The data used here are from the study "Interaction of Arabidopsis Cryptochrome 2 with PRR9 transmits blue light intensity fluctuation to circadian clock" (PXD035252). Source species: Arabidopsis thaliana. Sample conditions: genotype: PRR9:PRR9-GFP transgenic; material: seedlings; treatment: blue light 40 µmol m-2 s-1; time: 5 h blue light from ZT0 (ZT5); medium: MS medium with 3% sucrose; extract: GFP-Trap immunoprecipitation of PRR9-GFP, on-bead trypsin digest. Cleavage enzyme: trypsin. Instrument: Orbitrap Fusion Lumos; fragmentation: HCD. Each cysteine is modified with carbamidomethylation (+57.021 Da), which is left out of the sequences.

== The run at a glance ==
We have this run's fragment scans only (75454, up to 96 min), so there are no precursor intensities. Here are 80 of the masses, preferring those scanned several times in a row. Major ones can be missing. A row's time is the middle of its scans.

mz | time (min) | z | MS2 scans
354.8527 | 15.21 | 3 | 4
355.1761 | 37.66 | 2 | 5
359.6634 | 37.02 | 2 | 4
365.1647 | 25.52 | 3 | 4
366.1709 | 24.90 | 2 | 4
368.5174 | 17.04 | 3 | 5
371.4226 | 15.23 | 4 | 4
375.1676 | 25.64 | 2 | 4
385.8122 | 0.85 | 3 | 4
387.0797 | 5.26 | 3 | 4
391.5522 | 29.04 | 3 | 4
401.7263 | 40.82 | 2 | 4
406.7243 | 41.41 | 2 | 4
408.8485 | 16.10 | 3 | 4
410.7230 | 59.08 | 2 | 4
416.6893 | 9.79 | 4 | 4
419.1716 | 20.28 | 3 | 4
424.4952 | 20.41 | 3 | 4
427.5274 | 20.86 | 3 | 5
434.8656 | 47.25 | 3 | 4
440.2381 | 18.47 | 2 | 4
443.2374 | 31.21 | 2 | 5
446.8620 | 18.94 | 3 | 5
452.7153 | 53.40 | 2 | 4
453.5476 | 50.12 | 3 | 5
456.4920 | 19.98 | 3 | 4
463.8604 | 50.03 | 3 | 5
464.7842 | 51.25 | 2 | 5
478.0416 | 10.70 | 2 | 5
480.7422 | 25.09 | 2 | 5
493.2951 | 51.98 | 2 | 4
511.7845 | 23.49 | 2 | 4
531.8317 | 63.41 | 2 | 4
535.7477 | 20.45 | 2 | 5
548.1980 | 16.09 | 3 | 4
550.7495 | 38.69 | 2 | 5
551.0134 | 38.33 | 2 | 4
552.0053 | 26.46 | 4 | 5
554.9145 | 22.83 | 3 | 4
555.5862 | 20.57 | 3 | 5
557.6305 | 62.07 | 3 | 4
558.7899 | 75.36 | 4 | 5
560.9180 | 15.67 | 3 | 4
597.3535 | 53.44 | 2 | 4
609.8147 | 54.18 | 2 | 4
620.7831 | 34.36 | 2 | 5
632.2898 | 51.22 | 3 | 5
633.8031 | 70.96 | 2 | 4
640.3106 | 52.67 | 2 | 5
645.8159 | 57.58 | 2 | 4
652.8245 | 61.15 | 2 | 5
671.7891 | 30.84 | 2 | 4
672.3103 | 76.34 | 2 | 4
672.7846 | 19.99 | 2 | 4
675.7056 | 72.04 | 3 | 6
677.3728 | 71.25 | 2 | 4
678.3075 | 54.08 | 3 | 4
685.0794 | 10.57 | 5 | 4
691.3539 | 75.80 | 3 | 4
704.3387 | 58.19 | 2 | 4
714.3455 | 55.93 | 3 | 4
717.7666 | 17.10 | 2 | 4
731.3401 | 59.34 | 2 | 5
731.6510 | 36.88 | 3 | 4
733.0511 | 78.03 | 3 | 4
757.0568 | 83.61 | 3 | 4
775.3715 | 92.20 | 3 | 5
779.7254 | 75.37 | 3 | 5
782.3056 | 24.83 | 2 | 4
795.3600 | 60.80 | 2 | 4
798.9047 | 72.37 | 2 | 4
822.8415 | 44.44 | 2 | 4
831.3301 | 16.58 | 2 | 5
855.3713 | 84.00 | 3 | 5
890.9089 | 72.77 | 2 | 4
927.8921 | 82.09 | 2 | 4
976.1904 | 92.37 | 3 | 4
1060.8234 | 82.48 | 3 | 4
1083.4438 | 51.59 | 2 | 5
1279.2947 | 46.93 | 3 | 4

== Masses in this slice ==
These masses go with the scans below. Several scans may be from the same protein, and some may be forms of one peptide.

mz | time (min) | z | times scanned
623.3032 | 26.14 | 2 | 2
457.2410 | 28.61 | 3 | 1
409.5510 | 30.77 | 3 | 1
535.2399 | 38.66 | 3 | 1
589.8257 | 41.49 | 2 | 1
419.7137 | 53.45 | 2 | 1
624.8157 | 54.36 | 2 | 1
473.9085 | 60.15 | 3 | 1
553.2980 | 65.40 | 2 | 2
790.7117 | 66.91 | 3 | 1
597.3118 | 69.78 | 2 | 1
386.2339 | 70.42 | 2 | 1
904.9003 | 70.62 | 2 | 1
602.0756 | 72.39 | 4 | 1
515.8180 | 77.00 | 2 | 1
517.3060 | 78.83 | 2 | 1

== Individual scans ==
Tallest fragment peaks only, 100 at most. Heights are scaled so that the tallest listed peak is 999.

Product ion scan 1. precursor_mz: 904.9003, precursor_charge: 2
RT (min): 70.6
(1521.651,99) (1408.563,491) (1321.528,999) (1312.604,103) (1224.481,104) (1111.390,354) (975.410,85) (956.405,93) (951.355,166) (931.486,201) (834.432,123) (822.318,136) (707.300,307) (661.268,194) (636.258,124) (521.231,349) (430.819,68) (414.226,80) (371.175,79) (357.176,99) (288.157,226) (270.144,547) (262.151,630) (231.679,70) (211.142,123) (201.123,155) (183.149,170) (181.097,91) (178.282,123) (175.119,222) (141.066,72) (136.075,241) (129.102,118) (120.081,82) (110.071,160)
Sequence: SSILSPLCEDADSGDSR, secure
From: Calmodulin-binding transcription activator 2 (CAMTA2, Q6NPP4)
Peaks accounted for: 175.12 y1; 262.15 y2; 521.23 y5; 636.26 y6; 707.30 y7; 822.32 y8; 951.36 y9; 1111.39 y10; 1224.48 y11; 1321.53 y12; 661.27 y12²⁺; 1408.56 y13; 1521.65 y14; 288.16 b3; 270.14 b3-H2O; 183.15 internal PL-CO; 201.12 internal SI; 211.14 internal PL; 371.18 internal PLC

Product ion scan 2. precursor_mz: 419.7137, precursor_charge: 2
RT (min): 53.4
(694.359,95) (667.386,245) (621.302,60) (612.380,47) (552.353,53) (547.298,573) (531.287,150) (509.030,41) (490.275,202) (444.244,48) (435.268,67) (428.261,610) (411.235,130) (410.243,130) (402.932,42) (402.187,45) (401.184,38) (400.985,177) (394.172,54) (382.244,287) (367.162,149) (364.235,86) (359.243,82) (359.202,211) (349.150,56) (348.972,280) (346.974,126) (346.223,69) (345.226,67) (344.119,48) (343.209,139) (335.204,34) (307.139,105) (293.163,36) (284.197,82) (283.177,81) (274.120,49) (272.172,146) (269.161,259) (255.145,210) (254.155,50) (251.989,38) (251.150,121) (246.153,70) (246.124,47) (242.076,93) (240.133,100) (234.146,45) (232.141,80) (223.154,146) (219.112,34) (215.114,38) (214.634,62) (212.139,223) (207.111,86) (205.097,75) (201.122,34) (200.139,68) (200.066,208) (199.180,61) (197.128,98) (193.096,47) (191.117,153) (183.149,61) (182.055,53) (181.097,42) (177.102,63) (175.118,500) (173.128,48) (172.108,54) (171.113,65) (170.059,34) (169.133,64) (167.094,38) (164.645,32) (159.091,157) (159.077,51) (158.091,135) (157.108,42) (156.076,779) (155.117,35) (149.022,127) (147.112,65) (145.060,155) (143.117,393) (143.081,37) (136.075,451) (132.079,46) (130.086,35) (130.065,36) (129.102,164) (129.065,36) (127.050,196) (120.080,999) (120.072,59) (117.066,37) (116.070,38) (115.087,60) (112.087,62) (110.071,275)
Sequence: GSFGFAPR, secure
From: Calmodulin-binding transcription activator 2 (CAMTA2, Q6NPP4)
Peaks accounted for: 175.12 y1; 272.17 y2; 343.21 y3; 490.28 y4; 547.30 y5; 694.36 y6; 145.06 b2; 349.15 b4; 157.11 y1-H2O; 158.09 y1-NH3; 255.15 y2-NH3; 127.05 b2-H2O; 274.12 b3-H2O; 117.07 a2; 112.09 imm(R-NH3); 120.08 imm(F)

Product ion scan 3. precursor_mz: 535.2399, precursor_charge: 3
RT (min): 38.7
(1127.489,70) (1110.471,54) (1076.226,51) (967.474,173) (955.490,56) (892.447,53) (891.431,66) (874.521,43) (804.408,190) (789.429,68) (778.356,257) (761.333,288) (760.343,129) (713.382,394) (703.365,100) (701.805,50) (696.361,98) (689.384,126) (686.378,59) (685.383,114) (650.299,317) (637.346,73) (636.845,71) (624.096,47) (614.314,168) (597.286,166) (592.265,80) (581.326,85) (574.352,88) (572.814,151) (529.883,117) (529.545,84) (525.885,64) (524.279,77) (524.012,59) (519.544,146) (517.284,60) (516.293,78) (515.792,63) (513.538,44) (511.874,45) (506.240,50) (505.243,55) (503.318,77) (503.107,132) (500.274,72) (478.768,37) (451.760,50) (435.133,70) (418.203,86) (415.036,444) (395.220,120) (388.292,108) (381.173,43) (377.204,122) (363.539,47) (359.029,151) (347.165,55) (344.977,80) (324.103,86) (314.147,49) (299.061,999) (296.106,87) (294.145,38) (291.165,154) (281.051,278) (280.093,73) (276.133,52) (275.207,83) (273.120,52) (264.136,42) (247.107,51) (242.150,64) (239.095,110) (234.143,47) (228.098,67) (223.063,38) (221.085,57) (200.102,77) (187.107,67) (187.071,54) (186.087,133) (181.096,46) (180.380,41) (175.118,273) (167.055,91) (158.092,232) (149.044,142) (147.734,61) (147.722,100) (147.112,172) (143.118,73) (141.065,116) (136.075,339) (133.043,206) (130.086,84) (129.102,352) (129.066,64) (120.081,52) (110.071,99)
Sequence: NAQYCYDDADLKK, secure
From: DNA gyrase subunit B, mitochondrial (GYRBM, Q94BZ7)
Peaks accounted for: 147.11 y1; 275.21 y2; 388.29 y3; 503.32 y4; 574.35 y5; 689.38 y6; 804.41 y7; 967.47 y8; 1127.49 y9; 186.09 b2; 314.15 b3; 129.10 y1-H2O; 130.09 y1-NH3; 1110.47 y9-NH3; 158.09 a2; 133.04 imm(C(cam)); 136.08 imm(Y)

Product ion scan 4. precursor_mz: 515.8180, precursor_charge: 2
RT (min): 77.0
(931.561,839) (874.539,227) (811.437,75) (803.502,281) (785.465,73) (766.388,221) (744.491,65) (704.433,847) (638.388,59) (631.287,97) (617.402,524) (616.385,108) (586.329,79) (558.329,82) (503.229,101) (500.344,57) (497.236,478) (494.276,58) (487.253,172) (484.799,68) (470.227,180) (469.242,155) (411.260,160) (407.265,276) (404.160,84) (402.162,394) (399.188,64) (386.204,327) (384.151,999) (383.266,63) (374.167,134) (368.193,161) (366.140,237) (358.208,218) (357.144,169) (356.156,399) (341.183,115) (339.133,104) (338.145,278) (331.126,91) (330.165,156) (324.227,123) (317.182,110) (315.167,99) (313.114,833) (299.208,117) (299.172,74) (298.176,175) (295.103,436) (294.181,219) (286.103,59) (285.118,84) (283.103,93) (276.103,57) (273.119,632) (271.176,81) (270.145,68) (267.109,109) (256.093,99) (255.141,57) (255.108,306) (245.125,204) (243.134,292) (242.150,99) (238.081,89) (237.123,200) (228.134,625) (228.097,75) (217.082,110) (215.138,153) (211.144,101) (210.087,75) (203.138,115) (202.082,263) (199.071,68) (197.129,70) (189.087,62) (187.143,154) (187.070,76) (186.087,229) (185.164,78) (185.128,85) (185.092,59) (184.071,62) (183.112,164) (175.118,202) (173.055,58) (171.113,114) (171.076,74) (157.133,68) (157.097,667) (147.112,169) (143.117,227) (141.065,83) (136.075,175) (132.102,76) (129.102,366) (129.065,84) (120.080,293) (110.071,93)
Sequence: VGAVSPILFK, secure
From: Expansin-B1 (EXPB1, Q9SKU2)
Peaks accounted for: 147.11 y1; 294.18 y2; 407.27 y3; 617.40 y5; 704.43 y6; 803.50 y7; 874.54 y8; 931.56 y9; 157.10 b2; 228.13 b3; 129.10 a2; 298.18 internal SPI; 315.17 internal GAVS; 324.23 internal PIL; 411.26 internal SPIL; 120.08 imm(F)

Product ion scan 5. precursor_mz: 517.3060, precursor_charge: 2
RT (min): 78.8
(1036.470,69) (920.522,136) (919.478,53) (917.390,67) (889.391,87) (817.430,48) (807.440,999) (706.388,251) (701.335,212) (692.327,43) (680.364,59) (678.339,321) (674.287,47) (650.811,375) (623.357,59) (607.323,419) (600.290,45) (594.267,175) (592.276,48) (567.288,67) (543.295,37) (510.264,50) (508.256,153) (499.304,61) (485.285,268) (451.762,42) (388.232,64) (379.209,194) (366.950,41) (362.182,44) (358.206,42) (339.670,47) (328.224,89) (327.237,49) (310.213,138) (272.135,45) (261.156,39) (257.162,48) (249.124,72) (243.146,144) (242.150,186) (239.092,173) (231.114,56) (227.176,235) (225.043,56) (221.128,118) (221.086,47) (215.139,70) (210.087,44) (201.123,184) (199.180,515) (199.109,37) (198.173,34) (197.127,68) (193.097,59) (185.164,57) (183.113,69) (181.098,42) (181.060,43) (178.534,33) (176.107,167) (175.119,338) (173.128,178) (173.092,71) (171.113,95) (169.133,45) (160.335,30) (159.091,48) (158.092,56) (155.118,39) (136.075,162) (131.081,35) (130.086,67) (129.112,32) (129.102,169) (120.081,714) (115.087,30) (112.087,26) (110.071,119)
Sequence: LLTVVEGFR, secure
From: Calmodulin-binding transcription activator 2 (CAMTA2, Q6NPP4) (or a close relative)
Peaks accounted for: 175.12 y1; 379.21 y3; 508.26 y4; 607.32 y5; 706.39 y6; 807.44 y7; 920.52 y8; 227.18 b2; 328.22 b3; 158.09 y1-NH3; 362.18 y3-NH3; 451.76 y8-H2O²⁺; 310.21 b3-H2O; 199.18 a2; 173.13 internal TV-CO; 183.11 internal TV-H2O; 197.13 internal LT-H2O; 201.12 internal TV; 215.14 internal LT; 112.09 imm(R-NH3); 120.08 imm(F)

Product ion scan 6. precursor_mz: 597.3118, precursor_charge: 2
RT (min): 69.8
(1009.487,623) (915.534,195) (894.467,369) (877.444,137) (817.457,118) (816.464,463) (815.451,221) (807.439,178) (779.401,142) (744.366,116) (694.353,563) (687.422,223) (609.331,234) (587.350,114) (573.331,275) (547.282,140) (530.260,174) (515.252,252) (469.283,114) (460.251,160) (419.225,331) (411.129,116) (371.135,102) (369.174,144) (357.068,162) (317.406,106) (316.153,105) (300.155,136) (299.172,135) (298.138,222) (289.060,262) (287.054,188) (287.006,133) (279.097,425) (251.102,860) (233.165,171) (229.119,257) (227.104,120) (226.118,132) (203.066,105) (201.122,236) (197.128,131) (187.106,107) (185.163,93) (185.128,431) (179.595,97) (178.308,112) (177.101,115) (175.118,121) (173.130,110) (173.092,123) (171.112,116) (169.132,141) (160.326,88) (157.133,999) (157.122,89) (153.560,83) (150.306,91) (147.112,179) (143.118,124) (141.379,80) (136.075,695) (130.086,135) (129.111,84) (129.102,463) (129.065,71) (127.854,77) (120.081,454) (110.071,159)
Sequence: ALDSLFQQGSK, secure
From: Pentatricopeptide repeat-containing protein At1g19720 (DYW7, Q9FXH1)
Peaks accounted for: 147.11 y1; 419.23 y4; 547.28 y5; 694.35 y6; 807.44 y7; 894.47 y8; 1009.49 y9; 185.13 b2; 300.16 b3; 129.10 y1-H2O; 130.09 y1-NH3; 530.26 y5-NH3; 877.44 y8-NH3; 369.17 b4-H2O; 157.13 a2; 120.08 imm(F)

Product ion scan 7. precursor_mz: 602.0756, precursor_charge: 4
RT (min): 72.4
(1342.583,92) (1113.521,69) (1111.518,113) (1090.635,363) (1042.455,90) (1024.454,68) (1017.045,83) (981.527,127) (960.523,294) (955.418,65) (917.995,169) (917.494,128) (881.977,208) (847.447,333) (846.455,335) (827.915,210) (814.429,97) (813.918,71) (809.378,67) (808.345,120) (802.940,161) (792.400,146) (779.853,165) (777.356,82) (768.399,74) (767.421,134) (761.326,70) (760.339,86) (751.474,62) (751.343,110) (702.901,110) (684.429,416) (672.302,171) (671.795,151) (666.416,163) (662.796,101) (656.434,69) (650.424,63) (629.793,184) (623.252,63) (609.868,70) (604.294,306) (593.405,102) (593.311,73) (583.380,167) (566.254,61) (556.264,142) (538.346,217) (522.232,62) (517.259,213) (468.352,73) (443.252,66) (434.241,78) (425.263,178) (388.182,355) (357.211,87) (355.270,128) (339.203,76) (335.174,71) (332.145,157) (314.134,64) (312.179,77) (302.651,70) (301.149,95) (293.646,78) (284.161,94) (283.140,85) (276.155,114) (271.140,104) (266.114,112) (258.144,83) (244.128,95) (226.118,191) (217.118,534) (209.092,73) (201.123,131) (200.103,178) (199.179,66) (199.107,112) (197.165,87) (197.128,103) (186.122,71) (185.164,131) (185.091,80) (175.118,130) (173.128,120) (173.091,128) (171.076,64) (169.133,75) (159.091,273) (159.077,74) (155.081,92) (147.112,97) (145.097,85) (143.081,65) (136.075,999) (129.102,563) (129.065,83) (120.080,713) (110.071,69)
Sequence: LSTAAGAAASAEGEKPLENVILHR, secure
From: hypothetical protein (AT9943_LOCUS7035, A0A7G2E9Y2)
Peaks accounted for: 175.12 y1; 312.18 y2; 425.26 y3; 538.35 y4; 1090.64 y9; 609.87 y10²⁺; 702.90 y12²⁺; 767.42 y13²⁺; 802.94 y14²⁺; 846.46 y15²⁺; 881.98 y16²⁺; 917.49 y17²⁺; 981.53 y19²⁺; 1017.05 y20²⁺; 201.12 b2; 827.92 b18²⁺; 284.16 b3-H2O; 173.13 a2; 110.07 imm(H); 918.00 y17²⁺+i

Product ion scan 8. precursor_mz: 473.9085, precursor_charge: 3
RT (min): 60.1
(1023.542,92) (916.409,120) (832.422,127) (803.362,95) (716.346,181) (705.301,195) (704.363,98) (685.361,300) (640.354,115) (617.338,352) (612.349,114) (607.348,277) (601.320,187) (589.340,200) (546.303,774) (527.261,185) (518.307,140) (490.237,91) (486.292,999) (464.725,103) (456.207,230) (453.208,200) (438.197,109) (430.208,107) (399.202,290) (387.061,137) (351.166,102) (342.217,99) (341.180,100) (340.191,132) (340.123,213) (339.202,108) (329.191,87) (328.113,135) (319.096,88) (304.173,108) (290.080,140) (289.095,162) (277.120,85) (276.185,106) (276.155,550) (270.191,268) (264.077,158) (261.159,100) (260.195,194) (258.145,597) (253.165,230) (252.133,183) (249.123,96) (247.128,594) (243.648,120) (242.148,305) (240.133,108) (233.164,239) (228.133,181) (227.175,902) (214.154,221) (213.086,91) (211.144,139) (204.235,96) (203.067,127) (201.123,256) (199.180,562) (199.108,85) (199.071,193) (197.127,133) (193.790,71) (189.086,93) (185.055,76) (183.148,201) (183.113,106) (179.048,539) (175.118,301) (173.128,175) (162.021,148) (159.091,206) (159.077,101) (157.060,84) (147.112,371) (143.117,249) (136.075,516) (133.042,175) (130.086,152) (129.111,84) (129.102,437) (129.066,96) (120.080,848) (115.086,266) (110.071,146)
Sequence: LRFEASDDPLEK, secure
From: ABC transporter G family member 11 (ABCG11, Q8RXN0)
Peaks accounted for: 147.11 y1; 276.16 y2; 486.29 y4; 243.65 y4²⁺; 601.32 y5; 716.35 y6; 270.19 b2; 546.30 b4; 617.34 b5; 704.36 b6; 129.10 y1-H2O; 130.09 y1-NH3; 258.15 y2-H2O; 253.17 b2-NH3; 916.41 b8-H2O; 518.31 a4; 589.34 a5; 328.11 internal DDP; 120.08 imm(F)

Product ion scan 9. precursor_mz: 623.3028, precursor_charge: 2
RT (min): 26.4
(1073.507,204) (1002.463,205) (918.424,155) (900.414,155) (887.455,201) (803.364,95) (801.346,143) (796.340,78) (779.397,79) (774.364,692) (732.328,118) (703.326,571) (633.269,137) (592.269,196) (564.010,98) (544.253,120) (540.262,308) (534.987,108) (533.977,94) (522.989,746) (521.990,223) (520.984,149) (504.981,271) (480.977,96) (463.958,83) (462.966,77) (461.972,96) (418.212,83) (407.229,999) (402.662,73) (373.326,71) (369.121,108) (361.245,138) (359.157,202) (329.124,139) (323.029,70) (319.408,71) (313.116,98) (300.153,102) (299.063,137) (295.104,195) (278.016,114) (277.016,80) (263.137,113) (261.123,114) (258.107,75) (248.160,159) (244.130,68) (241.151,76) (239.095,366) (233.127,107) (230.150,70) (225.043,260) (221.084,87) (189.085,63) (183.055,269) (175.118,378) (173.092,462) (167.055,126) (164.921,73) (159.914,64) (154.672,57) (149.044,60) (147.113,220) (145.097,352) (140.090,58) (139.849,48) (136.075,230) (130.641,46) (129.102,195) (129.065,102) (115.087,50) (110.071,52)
Sequence: TAADLAYGNGHR, secure
From: Calmodulin-binding transcription activator 2 (CAMTA2, Q6NPP4)
Peaks accounted for: 175.12 y1; 540.26 y5; 703.33 y6; 774.36 y7; 887.46 y8; 1002.46 y9; 1073.51 y10; 173.09 b2; 244.13 b3; 359.16 b4; 145.10 a2; 258.11 internal AAD; 300.15 internal ADL; 110.07 imm(H); 136.08 imm(Y)

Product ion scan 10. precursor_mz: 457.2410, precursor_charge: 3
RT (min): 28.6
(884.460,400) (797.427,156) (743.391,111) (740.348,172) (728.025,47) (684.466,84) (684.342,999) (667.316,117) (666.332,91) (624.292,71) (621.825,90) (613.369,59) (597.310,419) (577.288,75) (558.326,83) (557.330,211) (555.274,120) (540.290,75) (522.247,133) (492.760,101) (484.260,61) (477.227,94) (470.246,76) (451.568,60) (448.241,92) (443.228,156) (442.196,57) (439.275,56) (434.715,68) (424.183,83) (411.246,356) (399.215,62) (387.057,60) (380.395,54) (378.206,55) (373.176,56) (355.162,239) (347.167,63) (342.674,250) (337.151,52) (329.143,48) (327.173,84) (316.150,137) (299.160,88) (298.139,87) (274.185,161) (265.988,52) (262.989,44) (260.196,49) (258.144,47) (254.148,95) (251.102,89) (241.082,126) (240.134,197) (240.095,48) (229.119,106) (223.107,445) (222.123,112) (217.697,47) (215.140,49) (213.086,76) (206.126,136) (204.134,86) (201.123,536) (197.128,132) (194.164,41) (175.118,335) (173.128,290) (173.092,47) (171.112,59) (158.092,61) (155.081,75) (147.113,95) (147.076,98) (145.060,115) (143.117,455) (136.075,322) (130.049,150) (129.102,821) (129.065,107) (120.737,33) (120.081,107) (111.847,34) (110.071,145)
Sequence: EKDISLSGEHVR, secure
From: DNA gyrase subunit B, mitochondrial (GYRBM, Q94BZ7) (or a close relative)
Peaks accounted for: 175.12 y1; 274.19 y2; 411.25 y3; 206.13 y3²⁺; 540.29 y4; 597.31 y5; 299.16 y5²⁺; 684.34 y6; 342.67 y6²⁺; 797.43 y7; 399.22 y7²⁺; 884.46 y8; 258.14 b2; 373.18 b3; 158.09 y1-NH3; 666.33 y6-H2O; 667.32 y6-NH3; 240.13 b2-H2O; 355.16 b3-H2O; 555.27 b5-H2O; 451.57 parent-NH3³⁺; 298.14 internal DIS-H2O; 316.15 internal DIS; 110.07 imm(H)

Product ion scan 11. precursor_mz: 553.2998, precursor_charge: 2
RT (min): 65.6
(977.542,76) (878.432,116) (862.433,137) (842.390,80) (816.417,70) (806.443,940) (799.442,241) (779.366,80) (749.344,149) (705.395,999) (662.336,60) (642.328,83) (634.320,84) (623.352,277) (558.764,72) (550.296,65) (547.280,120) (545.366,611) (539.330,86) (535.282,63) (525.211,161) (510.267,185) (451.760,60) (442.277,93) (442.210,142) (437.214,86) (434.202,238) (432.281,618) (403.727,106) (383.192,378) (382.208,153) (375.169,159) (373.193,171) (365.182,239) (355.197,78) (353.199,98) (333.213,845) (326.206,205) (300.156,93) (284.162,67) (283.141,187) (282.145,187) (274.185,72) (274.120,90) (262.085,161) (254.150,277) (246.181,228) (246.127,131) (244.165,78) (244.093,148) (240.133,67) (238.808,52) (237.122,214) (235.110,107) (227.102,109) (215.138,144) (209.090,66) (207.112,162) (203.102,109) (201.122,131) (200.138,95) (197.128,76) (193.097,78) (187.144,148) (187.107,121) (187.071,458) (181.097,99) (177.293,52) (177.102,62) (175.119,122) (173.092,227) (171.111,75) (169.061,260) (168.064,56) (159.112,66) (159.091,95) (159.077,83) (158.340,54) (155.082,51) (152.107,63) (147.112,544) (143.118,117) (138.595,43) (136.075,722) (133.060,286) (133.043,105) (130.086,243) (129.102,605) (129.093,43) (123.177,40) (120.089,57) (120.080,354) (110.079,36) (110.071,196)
Sequence: EGLTCIVSVK, secure
From: DNA gyrase subunit B, mitochondrial (GYRBM, Q94BZ7) (or a close relative)
Peaks accounted for: 147.11 y1; 246.18 y2; 333.21 y3; 432.28 y4; 545.37 y5; 705.40 y6; 353.20 y6²⁺; 806.44 y7; 403.73 y7²⁺; 187.07 b2; 300.16 b3; 129.10 y1-H2O; 130.09 y1-NH3; 169.06 b2-H2O; 282.15 b3-H2O; 383.19 b4-H2O; 159.08 a2; 375.17 internal LTC; 133.04 imm(C(cam))

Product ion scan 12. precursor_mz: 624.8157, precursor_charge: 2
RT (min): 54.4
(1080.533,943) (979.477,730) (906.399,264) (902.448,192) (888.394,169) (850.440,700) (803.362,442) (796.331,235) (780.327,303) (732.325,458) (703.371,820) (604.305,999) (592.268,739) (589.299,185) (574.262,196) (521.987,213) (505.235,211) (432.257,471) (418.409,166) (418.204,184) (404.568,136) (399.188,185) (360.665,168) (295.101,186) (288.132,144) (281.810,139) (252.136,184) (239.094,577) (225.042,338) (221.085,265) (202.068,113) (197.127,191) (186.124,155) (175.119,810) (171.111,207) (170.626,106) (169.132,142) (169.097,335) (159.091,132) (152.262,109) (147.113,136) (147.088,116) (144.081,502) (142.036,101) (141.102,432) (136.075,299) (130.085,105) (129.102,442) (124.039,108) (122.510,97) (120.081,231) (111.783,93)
Sequence: APTEFVGDVSAR, secure
From: ABC transporter G family member 11 (ABCG11, Q8RXN0)
Peaks accounted for: 175.12 y1; 432.26 y4; 604.31 y6; 703.37 y7; 850.44 y8; 979.48 y9; 1080.53 y10; 589.30 y11²⁺; 169.10 b2; 399.19 b4; 252.14 b3-H2O; 141.10 a2; 120.08 imm(F)

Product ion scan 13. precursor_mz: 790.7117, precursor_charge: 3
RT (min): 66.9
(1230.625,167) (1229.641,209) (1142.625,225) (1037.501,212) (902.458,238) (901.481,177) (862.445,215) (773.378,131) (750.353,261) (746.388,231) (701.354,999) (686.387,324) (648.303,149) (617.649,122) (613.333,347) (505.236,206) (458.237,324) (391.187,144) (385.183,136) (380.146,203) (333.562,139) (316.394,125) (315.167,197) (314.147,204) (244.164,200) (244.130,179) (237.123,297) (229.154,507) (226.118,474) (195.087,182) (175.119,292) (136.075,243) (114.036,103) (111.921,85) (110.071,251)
Sequence: GSVASSGDDDLHSLQSIPVGGSER, probable
From: hypothetical protein (At1g27850, A0A7G2DTM2)
Peaks accounted for: 175.12 y1; 391.19 y3; 505.24 y5; 701.35 y7; 901.48 y9; 1142.63 y11; 1229.64 y12; 244.13 b3; 315.17 b4; 226.12 b3-H2O; 110.07 imm(H)

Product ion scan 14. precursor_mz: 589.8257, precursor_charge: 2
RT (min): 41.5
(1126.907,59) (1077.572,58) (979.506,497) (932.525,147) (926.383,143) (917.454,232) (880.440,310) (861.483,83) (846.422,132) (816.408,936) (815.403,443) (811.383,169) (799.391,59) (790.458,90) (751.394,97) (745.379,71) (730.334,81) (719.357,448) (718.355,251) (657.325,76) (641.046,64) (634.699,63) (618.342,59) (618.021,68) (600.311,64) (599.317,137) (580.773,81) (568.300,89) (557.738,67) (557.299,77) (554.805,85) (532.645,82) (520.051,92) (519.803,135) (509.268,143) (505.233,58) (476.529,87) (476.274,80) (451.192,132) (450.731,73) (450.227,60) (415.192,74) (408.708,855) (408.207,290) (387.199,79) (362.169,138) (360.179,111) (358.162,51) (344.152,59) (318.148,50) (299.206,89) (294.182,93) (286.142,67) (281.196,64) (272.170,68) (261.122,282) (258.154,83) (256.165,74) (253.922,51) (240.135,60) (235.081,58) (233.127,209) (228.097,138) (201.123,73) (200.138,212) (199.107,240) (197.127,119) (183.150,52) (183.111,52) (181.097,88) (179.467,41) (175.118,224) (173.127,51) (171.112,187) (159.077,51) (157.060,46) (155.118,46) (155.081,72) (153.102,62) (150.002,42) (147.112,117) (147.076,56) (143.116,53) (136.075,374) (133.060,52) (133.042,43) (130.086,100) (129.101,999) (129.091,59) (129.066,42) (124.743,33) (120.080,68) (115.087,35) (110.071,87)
Sequence: AKVEEISQFK, probable
From: ABC transporter G family member 11 (ABCG11, Q8RXN0)
Peaks accounted for: 147.11 y1; 294.18 y2; 509.27 y4; 751.39 y6; 880.44 y7; 979.51 y8; 200.14 b2; 299.21 b3; 557.30 b5; 129.10 y1-H2O; 130.09 y1-NH3; 183.11 b2-NH3; 281.20 b3-H2O; 120.08 imm(F)
Probably co-isolated: YPTPPAVCSGK, charge 2, m/z 588.79; its peaks: 261.12 b2; 362.17 b3; 451.19 y4; 718.36 y7; 815.40 y8

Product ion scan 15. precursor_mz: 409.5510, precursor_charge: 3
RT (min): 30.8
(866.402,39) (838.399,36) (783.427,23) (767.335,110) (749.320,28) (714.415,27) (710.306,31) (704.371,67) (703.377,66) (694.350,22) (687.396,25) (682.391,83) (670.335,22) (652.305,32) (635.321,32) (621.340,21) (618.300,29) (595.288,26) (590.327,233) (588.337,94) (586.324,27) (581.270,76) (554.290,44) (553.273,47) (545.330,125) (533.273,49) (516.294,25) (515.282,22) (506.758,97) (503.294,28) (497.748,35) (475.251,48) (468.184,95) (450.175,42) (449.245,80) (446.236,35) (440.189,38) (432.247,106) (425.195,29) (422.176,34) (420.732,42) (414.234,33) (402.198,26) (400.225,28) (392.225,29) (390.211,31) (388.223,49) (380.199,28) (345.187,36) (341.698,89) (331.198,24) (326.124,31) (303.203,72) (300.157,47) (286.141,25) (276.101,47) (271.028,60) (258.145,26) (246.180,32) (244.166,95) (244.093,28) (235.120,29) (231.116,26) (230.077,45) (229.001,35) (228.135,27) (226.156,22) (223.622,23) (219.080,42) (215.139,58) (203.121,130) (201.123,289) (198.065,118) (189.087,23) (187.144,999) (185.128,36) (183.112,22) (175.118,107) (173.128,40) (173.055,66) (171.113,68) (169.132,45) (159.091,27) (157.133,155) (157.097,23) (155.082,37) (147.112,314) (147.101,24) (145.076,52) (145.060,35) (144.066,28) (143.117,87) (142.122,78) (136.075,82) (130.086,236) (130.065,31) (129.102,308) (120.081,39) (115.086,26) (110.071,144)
Sequence: TIDGGTHIEGVK, secure
From: DNA gyrase subunit B, mitochondrial (GYRBM, Q94BZ7) (or a close relative)
Peaks accounted for: 147.11 y1; 246.18 y2; 303.20 y3; 432.25 y4; 545.33 y5; 682.39 y6; 341.70 y6²⁺; 392.23 y7²⁺; 420.73 y8²⁺; 449.25 y9²⁺; 506.76 y10²⁺; 215.14 b2; 129.10 y1-H2O; 130.09 y1-NH3; 414.23 y4-H2O; 497.75 y10-H2O²⁺; 554.29 y11-H2O²⁺; 187.14 a2; 230.08 internal DGG; 286.14 internal IDG; 300.16 internal IEG; 110.07 imm(H)

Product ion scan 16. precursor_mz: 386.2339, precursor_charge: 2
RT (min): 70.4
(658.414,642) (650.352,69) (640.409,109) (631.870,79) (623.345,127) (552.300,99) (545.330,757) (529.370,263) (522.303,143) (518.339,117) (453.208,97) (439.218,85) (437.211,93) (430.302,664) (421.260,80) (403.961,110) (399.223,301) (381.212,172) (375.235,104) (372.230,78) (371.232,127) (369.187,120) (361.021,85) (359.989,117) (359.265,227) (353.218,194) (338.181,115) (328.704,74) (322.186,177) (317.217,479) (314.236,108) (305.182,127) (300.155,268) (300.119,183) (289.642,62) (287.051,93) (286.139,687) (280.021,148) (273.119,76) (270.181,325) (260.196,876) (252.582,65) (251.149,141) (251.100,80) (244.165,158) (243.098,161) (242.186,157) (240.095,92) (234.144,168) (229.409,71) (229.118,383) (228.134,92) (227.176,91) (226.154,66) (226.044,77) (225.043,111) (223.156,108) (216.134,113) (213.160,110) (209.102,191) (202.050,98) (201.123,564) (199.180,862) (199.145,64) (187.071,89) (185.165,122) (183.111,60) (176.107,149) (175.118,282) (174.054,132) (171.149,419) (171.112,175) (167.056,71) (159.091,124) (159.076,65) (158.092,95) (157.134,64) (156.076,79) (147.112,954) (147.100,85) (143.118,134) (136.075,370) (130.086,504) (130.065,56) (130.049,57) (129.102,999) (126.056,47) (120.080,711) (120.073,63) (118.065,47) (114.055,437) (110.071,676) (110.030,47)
Sequence: [+42.0106]-AEGLVLK, secure
From: Small ribosomal subunit protein RACK1z (RACK1A, O24456) (or a close relative)
Peaks accounted for: 147.11 y1; 260.20 y2; 359.27 y3; 529.37 y5; 658.41 y6; 114.06 b1; 243.10 b2; 300.12 b3; 129.10 y1-H2O; 130.09 y1-NH3; 242.19 y2-H2O; 270.18 internal GLV; 300.16 internal EGL; 399.22 internal EGLV

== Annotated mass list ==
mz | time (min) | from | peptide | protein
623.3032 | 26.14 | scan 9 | TAADLAYGNGHR | CAMTA2
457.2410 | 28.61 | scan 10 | EKDISLSGEHVR | GYRBM (or a close relative)
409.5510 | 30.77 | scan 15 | TIDGGTHIEGVK | GYRBM (or a close relative)
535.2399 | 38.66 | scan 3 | NAQYCYDDADLKK | GYRBM
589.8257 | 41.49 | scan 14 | AKVEEISQFK | ABCG11
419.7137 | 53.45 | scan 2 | GSFGFAPR | CAMTA2
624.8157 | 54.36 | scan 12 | APTEFVGDVSAR | ABCG11
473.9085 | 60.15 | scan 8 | LRFEASDDPLEK | ABCG11
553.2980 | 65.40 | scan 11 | EGLTCIVSVK | GYRBM (or a close relative)
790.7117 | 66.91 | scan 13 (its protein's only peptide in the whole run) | GSVASSGDDDLHSLQSIPVGGSER | hypothetical protein (A0A7G2DTM2) (rests on one peptide)
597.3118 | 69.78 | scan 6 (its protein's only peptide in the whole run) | ALDSLFQQGSK | DYW7 (rests on one peptide)
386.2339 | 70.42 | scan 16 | [+42.0106]-AEGLVLK | RACK1A (or a close relative)
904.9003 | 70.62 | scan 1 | SSILSPLCEDADSGDSR | CAMTA2
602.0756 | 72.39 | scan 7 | LSTAAGAAASAEGEKPLENVILHR | hypothetical protein (A0A7G2E9Y2)
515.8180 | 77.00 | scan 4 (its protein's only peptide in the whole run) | VGAVSPILFK | EXPB1 (rests on one peptide)
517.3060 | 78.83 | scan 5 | LLTVVEGFR | CAMTA2 (or a close relative)

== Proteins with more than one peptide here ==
- Scans 1, 2, 5 and 9: 4 peptides of Calmodulin-binding transcription activator 2 (CAMTA2, Q6NPP4). These scans cover residues 5-12, 168-184, 736-747 and 998-1006 of its 1050 residues. 1 of the peptides could also come from a close relative.
- Scans 3, 10, 11 and 15: 4 peptides of DNA gyrase subunit B, mitochondrial (GYRBM, Q94BZ7). These scans cover residues 370-381, 400-421 and 637-649 of its 732 residues. 3 of the peptides could also come from a close relative.
- Scans 8, 12 and 14: 3 peptides of ABC transporter G family member 11 (ABCG11, Q8RXN0). These scans cover residues 38-49, 322-333 and 358-367 of its 703 residues.